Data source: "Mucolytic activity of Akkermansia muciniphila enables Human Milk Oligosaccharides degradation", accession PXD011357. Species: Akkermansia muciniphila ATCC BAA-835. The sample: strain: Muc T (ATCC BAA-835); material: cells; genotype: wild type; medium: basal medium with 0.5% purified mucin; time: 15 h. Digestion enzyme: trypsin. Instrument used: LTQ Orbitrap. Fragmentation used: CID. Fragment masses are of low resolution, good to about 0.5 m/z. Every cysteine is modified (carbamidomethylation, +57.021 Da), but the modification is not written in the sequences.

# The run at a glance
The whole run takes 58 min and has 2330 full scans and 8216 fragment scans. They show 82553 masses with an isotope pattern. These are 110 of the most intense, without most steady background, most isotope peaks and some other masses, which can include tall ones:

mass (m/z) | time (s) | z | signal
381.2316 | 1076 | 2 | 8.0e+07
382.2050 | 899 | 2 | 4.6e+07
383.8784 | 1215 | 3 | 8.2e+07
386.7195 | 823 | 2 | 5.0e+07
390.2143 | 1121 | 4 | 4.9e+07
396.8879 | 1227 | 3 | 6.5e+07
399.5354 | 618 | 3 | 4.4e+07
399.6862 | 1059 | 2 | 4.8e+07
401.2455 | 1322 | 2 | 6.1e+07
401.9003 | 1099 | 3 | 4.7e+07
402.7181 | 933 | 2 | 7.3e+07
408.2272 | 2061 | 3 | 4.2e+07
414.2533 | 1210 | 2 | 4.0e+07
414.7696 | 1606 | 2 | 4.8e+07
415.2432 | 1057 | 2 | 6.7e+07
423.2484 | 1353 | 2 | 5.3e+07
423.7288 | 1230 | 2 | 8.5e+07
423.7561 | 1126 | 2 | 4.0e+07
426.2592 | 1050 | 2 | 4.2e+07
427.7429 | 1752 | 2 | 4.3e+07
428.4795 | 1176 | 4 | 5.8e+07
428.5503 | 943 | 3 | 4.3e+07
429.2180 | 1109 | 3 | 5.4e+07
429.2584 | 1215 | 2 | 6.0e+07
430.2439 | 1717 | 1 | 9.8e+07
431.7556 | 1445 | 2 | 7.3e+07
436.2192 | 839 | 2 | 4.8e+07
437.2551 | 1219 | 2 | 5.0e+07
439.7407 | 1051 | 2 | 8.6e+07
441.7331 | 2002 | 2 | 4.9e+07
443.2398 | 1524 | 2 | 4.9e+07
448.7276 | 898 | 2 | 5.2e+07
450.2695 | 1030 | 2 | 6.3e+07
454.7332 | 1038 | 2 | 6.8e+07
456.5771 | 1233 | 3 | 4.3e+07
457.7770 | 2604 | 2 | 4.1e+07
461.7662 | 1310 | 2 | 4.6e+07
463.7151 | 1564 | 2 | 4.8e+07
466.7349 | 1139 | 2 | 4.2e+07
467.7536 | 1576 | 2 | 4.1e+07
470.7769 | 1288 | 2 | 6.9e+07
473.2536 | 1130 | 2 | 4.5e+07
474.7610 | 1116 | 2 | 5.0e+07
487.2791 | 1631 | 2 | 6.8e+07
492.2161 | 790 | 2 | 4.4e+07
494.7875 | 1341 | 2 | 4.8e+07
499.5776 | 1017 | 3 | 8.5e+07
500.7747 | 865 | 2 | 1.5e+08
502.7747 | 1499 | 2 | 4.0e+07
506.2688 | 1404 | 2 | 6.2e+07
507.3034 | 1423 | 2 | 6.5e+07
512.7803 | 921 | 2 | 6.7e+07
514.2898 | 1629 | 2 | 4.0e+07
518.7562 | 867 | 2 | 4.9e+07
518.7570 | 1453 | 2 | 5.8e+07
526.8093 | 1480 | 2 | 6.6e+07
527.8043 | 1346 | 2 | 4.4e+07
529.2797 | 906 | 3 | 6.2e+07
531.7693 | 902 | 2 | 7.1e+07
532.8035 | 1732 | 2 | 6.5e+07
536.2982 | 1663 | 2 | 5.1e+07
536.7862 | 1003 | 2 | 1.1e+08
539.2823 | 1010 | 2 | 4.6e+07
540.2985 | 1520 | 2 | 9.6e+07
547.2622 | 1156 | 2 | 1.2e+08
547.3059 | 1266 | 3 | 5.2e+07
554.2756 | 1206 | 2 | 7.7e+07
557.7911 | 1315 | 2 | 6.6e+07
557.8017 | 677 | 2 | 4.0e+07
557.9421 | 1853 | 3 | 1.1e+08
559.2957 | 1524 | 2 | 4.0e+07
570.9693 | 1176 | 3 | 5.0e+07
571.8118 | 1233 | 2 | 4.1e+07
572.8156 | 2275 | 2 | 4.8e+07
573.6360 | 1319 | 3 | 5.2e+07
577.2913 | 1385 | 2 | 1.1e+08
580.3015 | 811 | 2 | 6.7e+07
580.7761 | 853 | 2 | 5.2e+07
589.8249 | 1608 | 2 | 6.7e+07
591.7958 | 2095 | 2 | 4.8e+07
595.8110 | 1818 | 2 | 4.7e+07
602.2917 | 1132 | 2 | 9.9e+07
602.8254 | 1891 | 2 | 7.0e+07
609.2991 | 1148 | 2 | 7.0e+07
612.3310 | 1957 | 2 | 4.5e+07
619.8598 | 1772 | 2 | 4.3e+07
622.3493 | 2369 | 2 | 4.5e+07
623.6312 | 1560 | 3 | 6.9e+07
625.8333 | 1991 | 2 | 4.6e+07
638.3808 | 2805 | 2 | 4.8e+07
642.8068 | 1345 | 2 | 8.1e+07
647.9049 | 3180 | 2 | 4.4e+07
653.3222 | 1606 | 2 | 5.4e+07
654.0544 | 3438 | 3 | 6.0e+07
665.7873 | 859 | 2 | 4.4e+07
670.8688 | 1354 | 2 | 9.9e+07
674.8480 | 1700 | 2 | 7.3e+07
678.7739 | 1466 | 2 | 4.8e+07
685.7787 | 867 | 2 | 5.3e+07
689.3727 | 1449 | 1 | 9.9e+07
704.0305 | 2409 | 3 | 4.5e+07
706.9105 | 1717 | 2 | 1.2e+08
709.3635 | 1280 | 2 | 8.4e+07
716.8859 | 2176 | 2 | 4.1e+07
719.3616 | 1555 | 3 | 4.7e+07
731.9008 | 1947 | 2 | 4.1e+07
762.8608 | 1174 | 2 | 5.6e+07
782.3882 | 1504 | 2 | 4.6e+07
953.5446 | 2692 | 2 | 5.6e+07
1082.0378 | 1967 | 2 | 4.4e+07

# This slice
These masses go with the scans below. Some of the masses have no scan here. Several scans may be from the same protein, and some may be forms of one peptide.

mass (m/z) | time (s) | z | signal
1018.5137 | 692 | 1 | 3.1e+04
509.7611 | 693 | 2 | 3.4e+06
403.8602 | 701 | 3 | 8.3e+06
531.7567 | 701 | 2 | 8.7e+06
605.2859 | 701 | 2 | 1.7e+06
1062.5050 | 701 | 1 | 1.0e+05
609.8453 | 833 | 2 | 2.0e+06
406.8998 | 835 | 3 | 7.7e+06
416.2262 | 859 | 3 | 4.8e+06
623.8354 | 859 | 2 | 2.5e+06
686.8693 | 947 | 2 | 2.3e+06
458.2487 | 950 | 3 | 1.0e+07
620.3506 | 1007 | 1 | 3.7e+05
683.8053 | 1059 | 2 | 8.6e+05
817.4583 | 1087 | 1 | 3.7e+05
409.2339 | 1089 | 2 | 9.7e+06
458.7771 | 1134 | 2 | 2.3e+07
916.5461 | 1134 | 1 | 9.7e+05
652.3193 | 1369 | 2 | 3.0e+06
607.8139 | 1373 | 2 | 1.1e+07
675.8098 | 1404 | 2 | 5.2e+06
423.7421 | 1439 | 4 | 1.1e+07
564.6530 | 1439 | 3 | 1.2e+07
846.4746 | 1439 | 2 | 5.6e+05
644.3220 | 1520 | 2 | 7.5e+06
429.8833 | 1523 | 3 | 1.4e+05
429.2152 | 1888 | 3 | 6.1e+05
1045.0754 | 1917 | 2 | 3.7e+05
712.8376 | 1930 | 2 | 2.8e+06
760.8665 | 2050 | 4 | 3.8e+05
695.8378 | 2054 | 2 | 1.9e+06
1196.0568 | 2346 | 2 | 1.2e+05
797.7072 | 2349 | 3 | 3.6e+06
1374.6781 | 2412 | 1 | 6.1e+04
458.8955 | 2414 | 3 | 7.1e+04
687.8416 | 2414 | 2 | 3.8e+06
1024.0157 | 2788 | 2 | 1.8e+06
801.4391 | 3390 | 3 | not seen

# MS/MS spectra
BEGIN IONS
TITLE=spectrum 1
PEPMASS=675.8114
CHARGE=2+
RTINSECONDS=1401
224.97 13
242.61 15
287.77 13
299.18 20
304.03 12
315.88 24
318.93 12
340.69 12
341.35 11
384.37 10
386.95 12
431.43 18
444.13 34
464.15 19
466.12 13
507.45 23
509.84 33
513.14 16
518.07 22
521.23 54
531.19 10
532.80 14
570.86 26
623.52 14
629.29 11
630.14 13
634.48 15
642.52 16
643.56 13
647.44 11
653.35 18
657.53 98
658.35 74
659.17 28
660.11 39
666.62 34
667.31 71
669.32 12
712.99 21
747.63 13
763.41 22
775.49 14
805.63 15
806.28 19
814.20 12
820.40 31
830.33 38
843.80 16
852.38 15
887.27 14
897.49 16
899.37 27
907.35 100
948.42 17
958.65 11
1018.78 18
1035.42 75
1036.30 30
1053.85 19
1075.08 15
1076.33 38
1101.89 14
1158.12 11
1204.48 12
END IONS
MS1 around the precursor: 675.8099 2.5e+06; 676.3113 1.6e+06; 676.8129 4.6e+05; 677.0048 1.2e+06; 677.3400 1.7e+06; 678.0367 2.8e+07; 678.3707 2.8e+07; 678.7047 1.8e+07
Peptide call: WEQSGELGGMTR
Chance of being right: 0.99
Runners-up: n/a
Assignments:
444.13  b3
464.15  y4
513.14  b4-H2O
521.23  y5
531.19  b4
666.62  p-H2O++
763.41  y7
820.40  y8
830.33  b7
887.27  b8
907.35  y9
1035.42  y10
1036.30  y10 M+1

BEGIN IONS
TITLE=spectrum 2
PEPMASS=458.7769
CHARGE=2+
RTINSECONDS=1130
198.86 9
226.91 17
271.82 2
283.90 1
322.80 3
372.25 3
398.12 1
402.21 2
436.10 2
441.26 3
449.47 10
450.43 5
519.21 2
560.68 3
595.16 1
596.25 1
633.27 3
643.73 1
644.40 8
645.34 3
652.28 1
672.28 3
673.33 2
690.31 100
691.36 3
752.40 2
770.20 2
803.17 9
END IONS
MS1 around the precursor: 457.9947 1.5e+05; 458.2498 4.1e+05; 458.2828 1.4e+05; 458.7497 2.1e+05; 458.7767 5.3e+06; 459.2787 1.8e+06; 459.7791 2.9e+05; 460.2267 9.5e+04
Peptide call: LLGNGTLTK
Chance of being right: 0.99
Runners-up: n/a
Assignments:
198.86  a2
226.91  b2
398.12  b4
402.21  y8++
449.47  p-H2O++
519.21  y5
633.27  y6
672.28  y7-H2O
690.31  y7
691.36  y7 M+1
770.20  b8
803.17  y8

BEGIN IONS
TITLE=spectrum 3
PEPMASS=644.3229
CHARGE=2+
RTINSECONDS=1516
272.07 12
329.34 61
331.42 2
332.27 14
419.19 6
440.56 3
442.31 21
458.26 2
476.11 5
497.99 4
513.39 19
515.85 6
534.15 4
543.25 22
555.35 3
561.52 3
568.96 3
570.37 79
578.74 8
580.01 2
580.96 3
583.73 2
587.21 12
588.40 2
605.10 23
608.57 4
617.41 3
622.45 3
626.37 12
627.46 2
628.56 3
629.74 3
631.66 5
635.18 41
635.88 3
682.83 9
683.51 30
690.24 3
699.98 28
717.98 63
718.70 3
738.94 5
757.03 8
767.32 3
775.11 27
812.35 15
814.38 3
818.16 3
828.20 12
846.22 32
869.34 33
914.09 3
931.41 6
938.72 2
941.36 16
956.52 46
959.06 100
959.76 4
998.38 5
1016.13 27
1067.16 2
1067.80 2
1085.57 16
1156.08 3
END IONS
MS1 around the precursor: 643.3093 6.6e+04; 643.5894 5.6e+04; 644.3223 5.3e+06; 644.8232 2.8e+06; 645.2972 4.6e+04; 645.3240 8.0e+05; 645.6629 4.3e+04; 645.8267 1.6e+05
Peptide call: MAESGELGALGPR
Chance of being right: 0.99
Runners-up: n/a
Assignments:
272.07  y2
329.34  y3
332.27  b3
419.19  b4
442.31  y4
458.26  b5-H2O
476.11  b5
513.39  y5
543.25  y11++
570.37  y6
578.74  y12++
587.21  b6-H2O
588.40  b6-H2O M+1
605.10  b6
635.18  p-H2O++
683.51  y7
690.24  a7
717.98  b7
775.11  b8
812.35  y8
828.20  b9-H2O
846.22  b9
869.34  y9
941.36  b10-H2O
956.52  y10
959.06  b10
998.38  b11-H2O
1016.13  b11
1085.57  y11

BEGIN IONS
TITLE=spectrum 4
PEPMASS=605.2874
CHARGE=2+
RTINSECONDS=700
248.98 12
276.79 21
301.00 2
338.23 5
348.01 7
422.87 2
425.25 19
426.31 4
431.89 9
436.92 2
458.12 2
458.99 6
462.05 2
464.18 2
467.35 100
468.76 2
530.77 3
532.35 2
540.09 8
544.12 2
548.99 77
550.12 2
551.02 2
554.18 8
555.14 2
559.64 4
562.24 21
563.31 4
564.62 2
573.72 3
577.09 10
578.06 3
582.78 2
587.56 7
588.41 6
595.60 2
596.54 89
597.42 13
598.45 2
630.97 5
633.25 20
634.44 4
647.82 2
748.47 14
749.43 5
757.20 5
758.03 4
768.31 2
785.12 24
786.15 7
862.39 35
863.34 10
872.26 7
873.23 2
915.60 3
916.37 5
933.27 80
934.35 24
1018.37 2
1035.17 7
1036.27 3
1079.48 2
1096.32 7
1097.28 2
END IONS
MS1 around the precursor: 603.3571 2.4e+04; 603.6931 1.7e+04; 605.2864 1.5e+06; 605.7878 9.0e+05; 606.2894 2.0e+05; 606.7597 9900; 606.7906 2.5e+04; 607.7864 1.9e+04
Peptide call: IYANDAHSYR
Chance of being right: 0.99
Runners-up: n/a
Assignments:
248.98  a2
276.79  b2
338.23  y2
348.01  b3
425.25  y3
426.31  y3 M+1
431.89  y7++
462.05  b4
467.35  y8++
548.99  y9++
562.24  y4
563.31  y4 M+1
577.09  b5
578.06  b5 M+1
596.54  p-H2O++
633.25  y5
634.44  y5 M+1
748.47  y6
749.43  y6 M+1
757.20  a7
768.31  b7-NH3
785.12  b7
786.15  b7 M+1
862.39  y7
863.34  y7 M+1
872.26  b8
873.23  b8 M+1
916.37  y8-NH3
933.27  y8
934.35  y8 M+1
1018.37  b9-NH3
1035.17  b9
1036.27  b9 M+1
1096.32  y9
1097.28  y9 M+1

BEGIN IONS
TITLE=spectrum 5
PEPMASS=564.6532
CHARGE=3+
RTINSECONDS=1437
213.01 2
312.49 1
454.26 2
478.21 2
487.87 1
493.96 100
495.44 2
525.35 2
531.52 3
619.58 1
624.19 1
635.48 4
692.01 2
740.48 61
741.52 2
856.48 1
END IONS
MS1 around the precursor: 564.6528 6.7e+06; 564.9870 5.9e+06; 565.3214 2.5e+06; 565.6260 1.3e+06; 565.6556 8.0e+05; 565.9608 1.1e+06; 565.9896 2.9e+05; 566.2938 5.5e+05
Peptide call: VLPISDKVTDVAAAHR
Chance of being right: 0.90
Runners-up: n/a
Assignments:
454.26  y4
493.96  y14+++
525.35  y5
635.48  y12++
692.01  y13++
740.48  y14++

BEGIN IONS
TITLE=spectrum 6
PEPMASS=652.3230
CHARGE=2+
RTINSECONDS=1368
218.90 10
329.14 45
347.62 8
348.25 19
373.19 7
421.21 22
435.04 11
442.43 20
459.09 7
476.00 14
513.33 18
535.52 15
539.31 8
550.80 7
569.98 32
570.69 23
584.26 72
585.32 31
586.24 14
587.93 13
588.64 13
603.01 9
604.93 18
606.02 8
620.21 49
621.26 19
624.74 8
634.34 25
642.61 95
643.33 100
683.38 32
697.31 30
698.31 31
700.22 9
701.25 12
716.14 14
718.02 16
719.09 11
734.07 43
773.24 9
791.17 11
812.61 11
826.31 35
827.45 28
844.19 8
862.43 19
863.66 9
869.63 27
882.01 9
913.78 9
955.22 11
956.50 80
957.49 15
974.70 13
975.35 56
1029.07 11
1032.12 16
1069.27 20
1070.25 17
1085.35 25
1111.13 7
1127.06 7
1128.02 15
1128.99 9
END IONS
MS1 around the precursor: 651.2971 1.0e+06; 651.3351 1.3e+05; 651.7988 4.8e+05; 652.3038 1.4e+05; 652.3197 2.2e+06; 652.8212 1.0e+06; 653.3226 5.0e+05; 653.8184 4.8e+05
Relative to scan 3, the neutral mass is about 16.00 Da heavier. Recurring here: that scan's y3, y4, y5, y7, y8, y9, y10 and y11. Shifted by that mass: that scan's b3 to 348.25, b4 to 435.04, b7 to 734.07, b8 to 791.17, b9 to 862.43.
Peptide call: M(+15.99)AESGELGALGPR
Chance of being right: 0.99
Runners-up: n/a
Assignments:
218.90  b2
329.14  y3
348.25  b3
435.04  b4
442.43  y4
513.33  y5
569.98  y6 or y12-H2O++
643.33  p-H2O++
683.38  y7
716.14  b7-H2O
734.07  b7
773.24  b8-H2O
791.17  b8
812.61  y8
844.19  b9-H2O
862.43  b9
869.63  y9
956.50  y10
975.35  b10
1085.35  y11

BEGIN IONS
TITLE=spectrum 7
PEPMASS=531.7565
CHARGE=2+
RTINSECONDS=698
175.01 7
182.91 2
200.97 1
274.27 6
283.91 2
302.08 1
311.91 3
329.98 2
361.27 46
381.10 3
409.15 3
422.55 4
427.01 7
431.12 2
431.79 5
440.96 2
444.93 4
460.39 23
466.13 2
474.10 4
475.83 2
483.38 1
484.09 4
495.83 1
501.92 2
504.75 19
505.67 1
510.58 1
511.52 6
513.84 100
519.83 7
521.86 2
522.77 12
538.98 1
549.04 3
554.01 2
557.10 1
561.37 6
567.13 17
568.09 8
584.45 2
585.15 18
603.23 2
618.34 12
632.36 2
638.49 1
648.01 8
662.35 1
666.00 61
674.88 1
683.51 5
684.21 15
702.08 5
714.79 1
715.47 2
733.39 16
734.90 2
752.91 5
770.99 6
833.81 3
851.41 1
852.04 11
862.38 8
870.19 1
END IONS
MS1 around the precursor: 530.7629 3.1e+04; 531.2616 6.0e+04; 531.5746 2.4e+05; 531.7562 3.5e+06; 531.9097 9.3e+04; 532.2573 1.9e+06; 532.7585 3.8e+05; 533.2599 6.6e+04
Peptide call: EAEDGTVSVR
Chance of being right: 0.99
Runners-up: n/a
Assignments:
175.01  y1
274.27  y2
361.27  y3
431.79  y8++
460.39  y4
484.09  b5-H2O
522.77  p-H2O++
561.37  y5
585.15  b6-H2O
603.23  b6
618.34  y6
684.21  b7-H2O
733.39  y7
862.38  y8

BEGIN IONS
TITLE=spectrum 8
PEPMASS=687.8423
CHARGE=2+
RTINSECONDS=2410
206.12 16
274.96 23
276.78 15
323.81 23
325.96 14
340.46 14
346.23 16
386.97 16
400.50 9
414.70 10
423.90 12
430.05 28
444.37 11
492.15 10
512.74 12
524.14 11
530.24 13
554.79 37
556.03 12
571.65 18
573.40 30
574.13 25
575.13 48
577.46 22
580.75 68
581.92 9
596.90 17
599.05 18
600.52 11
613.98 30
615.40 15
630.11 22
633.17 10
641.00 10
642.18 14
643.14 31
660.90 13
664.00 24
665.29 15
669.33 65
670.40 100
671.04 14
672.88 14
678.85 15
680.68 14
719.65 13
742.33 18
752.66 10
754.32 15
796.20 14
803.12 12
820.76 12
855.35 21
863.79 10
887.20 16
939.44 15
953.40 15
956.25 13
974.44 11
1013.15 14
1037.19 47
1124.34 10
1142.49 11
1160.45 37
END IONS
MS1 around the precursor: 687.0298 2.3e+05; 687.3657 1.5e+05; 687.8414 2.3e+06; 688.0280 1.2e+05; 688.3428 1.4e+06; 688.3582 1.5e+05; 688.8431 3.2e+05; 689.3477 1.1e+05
Peptide call: TIFGTLGMTDYR
Chance of being right: 0.99
Runners-up: n/a
Assignments:
492.15  a5
580.75  y10++
633.17  b6
678.85  p-H2O++
742.33  y6
855.35  y7
956.25  y8
1037.19  b10
1142.49  y10-H2O
1160.45  y10

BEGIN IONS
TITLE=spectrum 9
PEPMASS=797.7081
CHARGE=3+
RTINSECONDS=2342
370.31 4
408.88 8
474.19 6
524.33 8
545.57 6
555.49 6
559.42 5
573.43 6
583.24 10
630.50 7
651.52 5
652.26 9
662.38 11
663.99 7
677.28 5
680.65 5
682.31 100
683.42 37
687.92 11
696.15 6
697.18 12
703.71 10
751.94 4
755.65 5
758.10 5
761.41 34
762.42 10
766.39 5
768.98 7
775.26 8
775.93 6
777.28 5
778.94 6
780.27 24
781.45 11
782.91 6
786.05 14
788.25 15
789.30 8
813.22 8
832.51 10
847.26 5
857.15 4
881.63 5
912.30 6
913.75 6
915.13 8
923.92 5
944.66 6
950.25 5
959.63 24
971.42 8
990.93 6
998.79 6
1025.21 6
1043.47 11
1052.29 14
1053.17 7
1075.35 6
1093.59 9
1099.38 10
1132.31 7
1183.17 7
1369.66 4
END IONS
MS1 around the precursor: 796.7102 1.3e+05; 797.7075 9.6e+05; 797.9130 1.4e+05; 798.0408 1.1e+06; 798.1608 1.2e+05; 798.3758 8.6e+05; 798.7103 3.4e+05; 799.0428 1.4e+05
Peptide call: GFTQDDAHIFCTPDQLAGEIR
Chance of being right: 0.99
Runners-up: n/a
Assignments:
474.19  y4
630.50  y11++
697.18  b12++
703.71  y12++
923.92  b16++
959.63  b17++
1043.47  y18++ or b19-H2O++
1052.29  b19++
1099.38  y10

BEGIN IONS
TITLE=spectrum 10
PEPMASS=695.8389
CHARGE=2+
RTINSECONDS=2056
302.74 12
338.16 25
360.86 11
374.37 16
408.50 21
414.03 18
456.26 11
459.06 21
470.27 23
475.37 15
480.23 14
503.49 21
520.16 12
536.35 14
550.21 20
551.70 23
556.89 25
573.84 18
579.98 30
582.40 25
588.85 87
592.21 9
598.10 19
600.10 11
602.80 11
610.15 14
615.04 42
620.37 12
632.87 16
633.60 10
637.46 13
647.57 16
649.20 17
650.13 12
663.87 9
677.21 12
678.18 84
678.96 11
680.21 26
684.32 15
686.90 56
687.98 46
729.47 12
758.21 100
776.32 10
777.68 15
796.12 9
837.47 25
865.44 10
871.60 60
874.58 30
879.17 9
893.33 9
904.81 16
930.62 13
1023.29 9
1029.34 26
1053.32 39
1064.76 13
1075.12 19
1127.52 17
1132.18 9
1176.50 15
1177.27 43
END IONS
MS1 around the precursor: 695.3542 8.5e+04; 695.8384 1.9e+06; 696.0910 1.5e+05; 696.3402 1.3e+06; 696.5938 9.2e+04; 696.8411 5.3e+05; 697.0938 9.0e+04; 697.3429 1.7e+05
Against scan 8, this peptide measures about 15.99 Da heavier. Moved by the same mass, divided by the ion's charge: scan 8's b10 to 1053.32, y6 to 758.21, y7 to 871.60, y10 to 1176.50, y10++ to 588.85.
Peptide call: TIFGTLGM(+15.99)TDYR
Chance of being right: 0.99
Runners-up: n/a
Assignments:
338.16  y2
520.16  b5
588.85  y10++
686.90  p-H2O++
758.21  y6
837.47  b8
871.60  y7
1029.34  y9
1053.32  b10
1176.50  y10

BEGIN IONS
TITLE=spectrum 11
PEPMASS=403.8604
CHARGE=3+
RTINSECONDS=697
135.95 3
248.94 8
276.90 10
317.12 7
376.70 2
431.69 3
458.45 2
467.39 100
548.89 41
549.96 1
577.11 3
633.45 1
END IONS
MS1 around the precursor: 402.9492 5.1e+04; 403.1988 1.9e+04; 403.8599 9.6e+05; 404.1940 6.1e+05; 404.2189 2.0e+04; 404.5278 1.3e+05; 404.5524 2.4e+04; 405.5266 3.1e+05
Same neutral mass as scan 4, at another charge and at about the same time. The peaks in common include scan 4's b2, b5, y7++, y8++ and y9++.
Peptide call: IYANDAHSYR
Chance of being right: 0.90
Runners-up: n/a
Assignments:
135.95  immonium Y
248.94  a2
276.90  b2
317.12  y5++
431.69  y7++
467.39  y8++
548.89  y9++
577.11  b5

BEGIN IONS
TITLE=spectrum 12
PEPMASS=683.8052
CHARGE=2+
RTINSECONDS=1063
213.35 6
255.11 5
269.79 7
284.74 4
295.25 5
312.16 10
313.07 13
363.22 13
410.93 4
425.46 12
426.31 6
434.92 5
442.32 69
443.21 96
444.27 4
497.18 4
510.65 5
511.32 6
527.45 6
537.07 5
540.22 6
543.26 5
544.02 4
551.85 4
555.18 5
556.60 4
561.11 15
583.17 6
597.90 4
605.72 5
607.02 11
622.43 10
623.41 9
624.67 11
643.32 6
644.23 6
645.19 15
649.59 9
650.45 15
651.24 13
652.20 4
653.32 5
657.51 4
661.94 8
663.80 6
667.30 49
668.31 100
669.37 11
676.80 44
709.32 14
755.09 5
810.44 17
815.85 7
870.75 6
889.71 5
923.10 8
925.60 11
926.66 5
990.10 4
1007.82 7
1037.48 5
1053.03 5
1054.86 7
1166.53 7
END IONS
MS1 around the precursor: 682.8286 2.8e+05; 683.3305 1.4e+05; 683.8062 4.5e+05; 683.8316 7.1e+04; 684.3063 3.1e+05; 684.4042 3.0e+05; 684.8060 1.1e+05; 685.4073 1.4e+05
Peptide call: WEQSGELGGM(+15.99)TR
Chance of being right: 0.85
Runners-up: n/a
Assignments:
537.07  y5
650.45  y6

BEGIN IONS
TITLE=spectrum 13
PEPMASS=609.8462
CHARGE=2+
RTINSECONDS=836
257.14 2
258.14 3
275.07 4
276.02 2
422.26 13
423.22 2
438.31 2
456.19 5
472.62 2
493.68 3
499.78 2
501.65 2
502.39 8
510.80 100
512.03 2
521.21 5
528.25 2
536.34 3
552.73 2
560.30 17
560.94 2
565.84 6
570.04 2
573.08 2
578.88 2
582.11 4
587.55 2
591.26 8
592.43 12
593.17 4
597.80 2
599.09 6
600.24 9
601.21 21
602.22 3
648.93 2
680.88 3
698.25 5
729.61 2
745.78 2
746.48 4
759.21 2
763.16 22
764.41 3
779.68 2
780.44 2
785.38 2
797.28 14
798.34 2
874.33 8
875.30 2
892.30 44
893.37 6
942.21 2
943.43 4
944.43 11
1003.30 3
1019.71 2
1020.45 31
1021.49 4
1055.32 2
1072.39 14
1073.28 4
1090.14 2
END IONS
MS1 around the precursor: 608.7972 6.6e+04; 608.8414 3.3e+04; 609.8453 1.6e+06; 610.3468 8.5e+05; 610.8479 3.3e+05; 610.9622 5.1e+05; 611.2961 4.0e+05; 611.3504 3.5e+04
Peptide call: VVKENQVFQK
Chance of being right: 0.99
Runners-up: n/a
Assignments:
258.14  y2-NH3
275.07  y2
422.26  y3
423.22  y3 M+1
456.19  b4
510.80  y8++
521.21  y4
560.30  y9++
698.25  b6
763.16  y6
797.28  b7
798.34  b7 M+1
874.33  y7-H2O
892.30  y7
893.37  y7 M+1
944.43  b8
1020.45  y8
1021.49  y8 M+1
1072.39  b9
1073.28  b9 M+1

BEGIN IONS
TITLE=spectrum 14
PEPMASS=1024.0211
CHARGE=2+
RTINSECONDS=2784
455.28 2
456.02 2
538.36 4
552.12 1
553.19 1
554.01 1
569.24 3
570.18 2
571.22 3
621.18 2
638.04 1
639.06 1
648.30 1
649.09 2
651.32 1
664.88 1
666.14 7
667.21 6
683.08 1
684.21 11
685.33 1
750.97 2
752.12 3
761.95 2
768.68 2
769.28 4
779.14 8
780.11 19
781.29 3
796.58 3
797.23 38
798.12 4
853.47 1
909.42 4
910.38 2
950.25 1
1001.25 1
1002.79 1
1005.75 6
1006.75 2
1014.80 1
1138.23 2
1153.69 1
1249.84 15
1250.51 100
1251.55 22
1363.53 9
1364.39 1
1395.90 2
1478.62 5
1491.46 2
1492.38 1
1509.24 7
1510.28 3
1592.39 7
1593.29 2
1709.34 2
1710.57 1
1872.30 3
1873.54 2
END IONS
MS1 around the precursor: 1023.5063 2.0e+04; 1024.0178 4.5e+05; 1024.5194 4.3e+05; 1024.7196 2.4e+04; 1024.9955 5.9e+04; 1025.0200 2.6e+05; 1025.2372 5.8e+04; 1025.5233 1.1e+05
Peptide call: IDLLNDIPEDEEISLYR
Chance of being right: 0.99
Runners-up: n/a
Assignments:
538.36  y4
569.24  b5
666.14  b6-H2O
684.21  b6
685.33  b6 M+1
769.28  a7
779.14  b7-H2O
780.11  y6 or b7-NH3
797.23  b7
798.12  b7 M+1
909.42  y7
910.38  y7 M+1
1250.51  y10
1251.55  y10 M+1
1363.53  y11
1364.39  y11 M+1
1478.62  y12

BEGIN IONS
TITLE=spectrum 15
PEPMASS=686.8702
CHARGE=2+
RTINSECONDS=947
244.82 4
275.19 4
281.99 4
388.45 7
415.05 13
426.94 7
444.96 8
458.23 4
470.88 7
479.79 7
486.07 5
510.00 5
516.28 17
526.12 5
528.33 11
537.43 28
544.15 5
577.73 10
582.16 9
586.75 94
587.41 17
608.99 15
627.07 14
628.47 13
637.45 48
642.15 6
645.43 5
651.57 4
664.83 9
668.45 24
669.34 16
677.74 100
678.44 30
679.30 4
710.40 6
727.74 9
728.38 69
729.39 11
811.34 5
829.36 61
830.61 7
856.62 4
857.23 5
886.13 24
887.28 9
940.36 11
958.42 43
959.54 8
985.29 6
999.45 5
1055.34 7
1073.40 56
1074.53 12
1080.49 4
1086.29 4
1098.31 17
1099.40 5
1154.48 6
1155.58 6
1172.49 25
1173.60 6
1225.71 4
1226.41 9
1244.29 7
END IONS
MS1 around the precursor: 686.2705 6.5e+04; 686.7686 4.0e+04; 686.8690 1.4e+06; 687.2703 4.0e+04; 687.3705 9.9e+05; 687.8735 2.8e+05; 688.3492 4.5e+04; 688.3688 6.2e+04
Peptide call: VTVDETPDKIGAK
Chance of being right: 0.99
Runners-up: n/a
Assignments:
275.19  y3
281.99  b3-H2O
415.05  b4
479.79  y9++
516.28  y5
526.12  b5-H2O
528.33  y10-H2O++
537.43  y10++
544.15  b5
577.73  y11-H2O++
586.75  y11++
637.45  y12++
677.74  p-H2O++
710.40  y7-H2O
728.38  y7
729.39  y7 M+1
811.34  y8-H2O
829.36  y8
857.23  b8
940.36  y9-H2O
958.42  y9
959.54  y9 M+1
985.29  b9
1055.34  y10-H2O
1073.40  y10
1074.53  y10 M+1
1080.49  b10-H2O
1154.48  y11-H2O
1172.49  y11
1173.60  y11 M+1
1226.41  b12

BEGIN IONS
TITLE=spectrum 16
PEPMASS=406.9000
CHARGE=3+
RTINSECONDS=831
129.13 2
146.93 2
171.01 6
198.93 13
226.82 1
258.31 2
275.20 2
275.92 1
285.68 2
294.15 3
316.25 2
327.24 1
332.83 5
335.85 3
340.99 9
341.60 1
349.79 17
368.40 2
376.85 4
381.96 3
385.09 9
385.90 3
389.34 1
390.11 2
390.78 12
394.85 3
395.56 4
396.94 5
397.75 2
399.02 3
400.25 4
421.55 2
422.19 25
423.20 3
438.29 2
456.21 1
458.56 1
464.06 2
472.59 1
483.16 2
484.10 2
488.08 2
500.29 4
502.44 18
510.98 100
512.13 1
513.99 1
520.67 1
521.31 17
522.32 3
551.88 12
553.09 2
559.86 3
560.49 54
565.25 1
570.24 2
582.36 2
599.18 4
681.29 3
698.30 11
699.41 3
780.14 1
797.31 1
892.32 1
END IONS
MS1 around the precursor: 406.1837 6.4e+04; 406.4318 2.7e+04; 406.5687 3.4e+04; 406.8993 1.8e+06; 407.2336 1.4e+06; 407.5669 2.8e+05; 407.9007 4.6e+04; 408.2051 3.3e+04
The same neutral mass as scan 13, at another charge and at about the same time. The peaks in common include scan 13's b6, y2, y3, y4, y8++ and y9++.
Peptide call: VVKENQVFQK
Chance of being right: 0.99
Runners-up: n/a
Assignments:
171.01  a2
198.93  b2
275.20  y2
340.99  y8+++ or b6-H2O++
349.79  b6++
422.19  y3
423.20  y3 M+1
510.98  y8++
521.31  y4
522.32  y4 M+1
560.49  y9++
681.29  b6-NH3
698.30  b6
699.41  b6 M+1

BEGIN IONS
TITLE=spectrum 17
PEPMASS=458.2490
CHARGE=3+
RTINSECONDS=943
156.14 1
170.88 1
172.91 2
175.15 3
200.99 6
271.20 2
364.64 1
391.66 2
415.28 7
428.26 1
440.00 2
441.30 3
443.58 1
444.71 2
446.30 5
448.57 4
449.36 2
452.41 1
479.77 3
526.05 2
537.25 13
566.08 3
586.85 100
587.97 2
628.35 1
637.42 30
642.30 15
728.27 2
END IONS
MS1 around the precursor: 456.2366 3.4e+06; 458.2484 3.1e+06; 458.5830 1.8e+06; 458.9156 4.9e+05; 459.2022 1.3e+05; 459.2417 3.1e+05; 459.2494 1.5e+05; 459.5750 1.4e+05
Same neutral mass as scan 15, at another charge and at about the same time. The peaks in common include scan 15's y7, y9++, y10++, y11++ and y12++.
Peptide call: VTVDETPDKIGAK
Chance of being right: 0.90
Runners-up: n/a
Assignments:
172.91  a2
479.77  y9++
537.25  y10++
586.85  y11++
637.42  y12++
728.27  y7

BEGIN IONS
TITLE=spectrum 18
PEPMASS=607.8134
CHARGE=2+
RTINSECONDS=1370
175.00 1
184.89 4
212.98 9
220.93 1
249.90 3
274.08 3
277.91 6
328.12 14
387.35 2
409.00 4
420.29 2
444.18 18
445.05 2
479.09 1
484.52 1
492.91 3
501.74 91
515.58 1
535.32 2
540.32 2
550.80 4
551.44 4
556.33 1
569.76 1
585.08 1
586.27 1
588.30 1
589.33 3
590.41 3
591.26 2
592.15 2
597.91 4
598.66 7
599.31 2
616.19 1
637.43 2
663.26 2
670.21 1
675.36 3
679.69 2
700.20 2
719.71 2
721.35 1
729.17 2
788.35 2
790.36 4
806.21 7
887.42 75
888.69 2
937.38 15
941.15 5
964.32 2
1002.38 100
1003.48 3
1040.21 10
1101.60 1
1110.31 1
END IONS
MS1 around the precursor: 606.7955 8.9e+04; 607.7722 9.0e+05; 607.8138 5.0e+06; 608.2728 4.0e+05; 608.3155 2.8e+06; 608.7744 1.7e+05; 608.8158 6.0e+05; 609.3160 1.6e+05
Peptide call: LVDPDCQLVR
Chance of being right: 0.99
Runners-up: n/a
Assignments:
212.98  b2
274.08  y2
328.12  b3
444.18  y7++
501.74  y8++
540.32  b5
551.44  y9++
598.66  p-H2O++
675.36  y5
790.36  y6
887.42  y7
1002.38  y8
1003.48  y8 M+1
1040.21  b9

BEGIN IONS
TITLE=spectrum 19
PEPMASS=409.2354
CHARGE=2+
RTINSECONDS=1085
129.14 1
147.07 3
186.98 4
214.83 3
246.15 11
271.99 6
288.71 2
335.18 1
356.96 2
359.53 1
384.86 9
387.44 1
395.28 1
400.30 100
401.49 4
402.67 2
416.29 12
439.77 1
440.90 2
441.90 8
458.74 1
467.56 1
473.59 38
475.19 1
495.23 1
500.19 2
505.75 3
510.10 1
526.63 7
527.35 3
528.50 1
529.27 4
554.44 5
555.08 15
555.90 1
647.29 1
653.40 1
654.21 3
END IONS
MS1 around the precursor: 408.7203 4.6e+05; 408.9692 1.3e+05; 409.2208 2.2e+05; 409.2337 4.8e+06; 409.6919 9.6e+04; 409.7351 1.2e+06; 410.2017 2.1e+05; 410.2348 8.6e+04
Peptide call: QCLGIVK
Chance of being right: 0.99
Runners-up: n/a
Assignments:
147.07  y1
246.15  y2
271.99  b2-NH3
400.30  p-H2O++
416.29  y4
529.27  y5
554.44  b5-H2O
555.08  b5-NH3
555.90  b5-NH3 M+1
654.21  b6-NH3

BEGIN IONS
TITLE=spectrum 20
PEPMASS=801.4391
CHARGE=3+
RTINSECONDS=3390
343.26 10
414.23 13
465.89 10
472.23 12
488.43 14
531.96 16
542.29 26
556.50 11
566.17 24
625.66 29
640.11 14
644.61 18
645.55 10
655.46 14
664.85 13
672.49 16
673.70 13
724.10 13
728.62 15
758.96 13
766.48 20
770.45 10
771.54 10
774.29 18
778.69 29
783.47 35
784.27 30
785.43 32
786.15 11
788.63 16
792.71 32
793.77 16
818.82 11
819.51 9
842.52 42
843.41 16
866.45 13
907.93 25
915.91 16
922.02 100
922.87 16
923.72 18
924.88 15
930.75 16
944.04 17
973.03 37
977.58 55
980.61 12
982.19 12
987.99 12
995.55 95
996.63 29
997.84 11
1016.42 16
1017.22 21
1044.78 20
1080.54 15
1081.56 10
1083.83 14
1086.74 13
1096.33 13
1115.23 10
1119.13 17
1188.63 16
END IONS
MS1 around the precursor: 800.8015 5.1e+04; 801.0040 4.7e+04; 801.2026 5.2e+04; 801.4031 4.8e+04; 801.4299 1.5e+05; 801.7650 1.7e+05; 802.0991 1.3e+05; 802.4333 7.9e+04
Peptide call: ELGLFCIDESVGQGLILWKPK
Chance of being right: 0.50
Runners-up: n/a
Assignments:
542.29  b5-H2O or y9++
766.48  y6-H2O
785.43  y14++
866.45  b16++
922.02  y16++
995.55  y17++
1080.54  y19++ or b19++

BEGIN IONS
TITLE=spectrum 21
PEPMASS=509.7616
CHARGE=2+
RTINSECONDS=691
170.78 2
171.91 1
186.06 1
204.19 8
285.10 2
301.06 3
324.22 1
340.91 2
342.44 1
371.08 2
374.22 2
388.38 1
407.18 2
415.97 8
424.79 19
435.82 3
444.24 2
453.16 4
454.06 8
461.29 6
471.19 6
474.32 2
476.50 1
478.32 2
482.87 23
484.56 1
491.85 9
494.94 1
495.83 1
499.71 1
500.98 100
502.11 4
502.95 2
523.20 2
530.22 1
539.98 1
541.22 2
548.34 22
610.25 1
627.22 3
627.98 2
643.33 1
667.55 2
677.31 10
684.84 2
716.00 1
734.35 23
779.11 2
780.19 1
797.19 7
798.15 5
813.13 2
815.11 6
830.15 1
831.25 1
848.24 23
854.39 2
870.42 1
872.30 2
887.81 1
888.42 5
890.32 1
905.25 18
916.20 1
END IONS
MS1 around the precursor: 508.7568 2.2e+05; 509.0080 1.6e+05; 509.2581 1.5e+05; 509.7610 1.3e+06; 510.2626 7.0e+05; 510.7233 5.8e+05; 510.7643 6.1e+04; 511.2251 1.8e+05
Peptide call: LGNGESSGLGK
Chance of being right: 0.99
Runners-up: n/a
Assignments:
204.19  y2
374.22  y4
424.79  y9++
454.06  b5-NH3
461.29  y5
471.19  b5
500.98  p-H2O++
541.22  b6-NH3
548.34  y6
627.22  b7-H2O
677.31  y7
734.35  y8
848.24  y9
888.42  y10-NH3
905.25  y10

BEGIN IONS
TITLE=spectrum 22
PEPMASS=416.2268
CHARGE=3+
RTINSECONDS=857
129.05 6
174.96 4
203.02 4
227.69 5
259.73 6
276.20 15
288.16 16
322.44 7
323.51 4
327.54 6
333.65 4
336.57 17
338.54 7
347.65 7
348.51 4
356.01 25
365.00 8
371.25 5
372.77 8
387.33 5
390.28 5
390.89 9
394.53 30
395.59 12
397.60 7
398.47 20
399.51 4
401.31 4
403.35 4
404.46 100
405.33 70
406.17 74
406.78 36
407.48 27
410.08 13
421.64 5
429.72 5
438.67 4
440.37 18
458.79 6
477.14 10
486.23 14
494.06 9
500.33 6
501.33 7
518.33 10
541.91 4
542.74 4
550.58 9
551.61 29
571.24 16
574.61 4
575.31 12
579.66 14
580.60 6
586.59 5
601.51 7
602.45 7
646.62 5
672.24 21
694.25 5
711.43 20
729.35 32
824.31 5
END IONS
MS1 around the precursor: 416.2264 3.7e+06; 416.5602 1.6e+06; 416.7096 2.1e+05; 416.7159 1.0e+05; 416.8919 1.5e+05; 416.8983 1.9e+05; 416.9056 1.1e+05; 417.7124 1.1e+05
Peptide call: KLEEATGIETR
Chance of being right: 0.99
Runners-up: n/a
Assignments:
276.20  y2
288.16  y5++
336.57  b6++
371.25  b3
438.67  y8++
486.23  b9++
518.33  y4
571.24  b5
575.31  y5
672.24  b6
729.35  b7

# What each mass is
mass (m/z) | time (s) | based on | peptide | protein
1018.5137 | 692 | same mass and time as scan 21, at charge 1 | LGNGESSGLGK | rplO
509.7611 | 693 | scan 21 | LGNGESSGLGK | rplO
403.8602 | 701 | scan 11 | IYANDAHSYR | thrS
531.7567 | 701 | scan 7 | EAEDGTVSVR | thrS
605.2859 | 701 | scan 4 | IYANDAHSYR | thrS
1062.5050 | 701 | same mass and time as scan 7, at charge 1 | EAEDGTVSVR | thrS
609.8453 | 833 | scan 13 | VVKENQVFQK | thrS
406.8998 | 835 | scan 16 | VVKENQVFQK | thrS
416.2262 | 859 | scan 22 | KLEEATGIETR | pfkA
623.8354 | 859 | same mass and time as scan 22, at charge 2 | KLEEATGIETR | pfkA
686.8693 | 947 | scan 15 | VTVDETPDKIGAK | thrS
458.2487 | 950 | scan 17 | VTVDETPDKIGAK | thrS
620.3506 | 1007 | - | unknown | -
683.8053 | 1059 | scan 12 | WEQSGELGGM(+15.99)TR | thrS
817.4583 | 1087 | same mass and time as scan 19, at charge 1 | QCLGIVK | thrS
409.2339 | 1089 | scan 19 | QCLGIVK | thrS
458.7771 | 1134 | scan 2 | LLGNGTLTK | rplO
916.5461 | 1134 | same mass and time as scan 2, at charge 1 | LLGNGTLTK | rplO
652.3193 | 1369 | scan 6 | M(+15.99)AESGELGALGPR | thrS
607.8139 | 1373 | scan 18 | LVDPDCQLVR | pfkA
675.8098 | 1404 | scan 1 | WEQSGELGGMTR | thrS
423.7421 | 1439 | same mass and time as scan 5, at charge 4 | VLPISDKVTDVAAAHR | thrS
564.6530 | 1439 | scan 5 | VLPISDKVTDVAAAHR | thrS
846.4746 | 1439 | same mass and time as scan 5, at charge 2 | VLPISDKVTDVAAAHR | thrS
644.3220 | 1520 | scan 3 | MAESGELGALGPR | thrS
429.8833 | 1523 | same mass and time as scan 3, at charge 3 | MAESGELGALGPR | thrS
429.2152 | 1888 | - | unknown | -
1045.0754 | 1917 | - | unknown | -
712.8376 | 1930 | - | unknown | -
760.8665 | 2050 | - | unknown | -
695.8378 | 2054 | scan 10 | TIFGTLGM(+15.99)TDYR | thrS
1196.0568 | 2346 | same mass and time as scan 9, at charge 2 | GFTQDDAHIFCTPDQLAGEIR | thrS
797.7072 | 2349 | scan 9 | GFTQDDAHIFCTPDQLAGEIR | thrS
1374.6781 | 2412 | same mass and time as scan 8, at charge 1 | TIFGTLGMTDYR | thrS
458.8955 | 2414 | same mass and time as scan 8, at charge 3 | TIFGTLGMTDYR | thrS
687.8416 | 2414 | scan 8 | TIFGTLGMTDYR | thrS
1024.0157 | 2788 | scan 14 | IDLLNDIPEDEEISLYR | thrS
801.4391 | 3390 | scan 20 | ELGLFCIDESVGQGLILWKPK (uncertain) | thrS, if the peptide is right

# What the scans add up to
- Scans 1, 3, 4, 5, 6, 7, 8, 9, 10, 11, 12, 13, 14, 15, 16, 17 and 19: 11 peptides of Threonine--tRNA ligase (thrS, B2UMJ4). These scans cover residues 78-87, 98-110, 118-134, 326-335, 350-361, 364-403, 533-548, 558-570 and 589-598 of its 630 residues. Scan 20 may belong here too.
- Scans 2 and 21: 2 peptides of Large ribosomal subunit protein uL15 (rplO, B2UQM8). These scans cover residues 20-30 and 114-122 of its 152 residues.
- Scans 18 and 22: 2 peptides of ATP-dependent 6-phosphofructokinase (pfkA, B2UL30). These scans cover residues 267-277 and 339-348 of its 359 residues.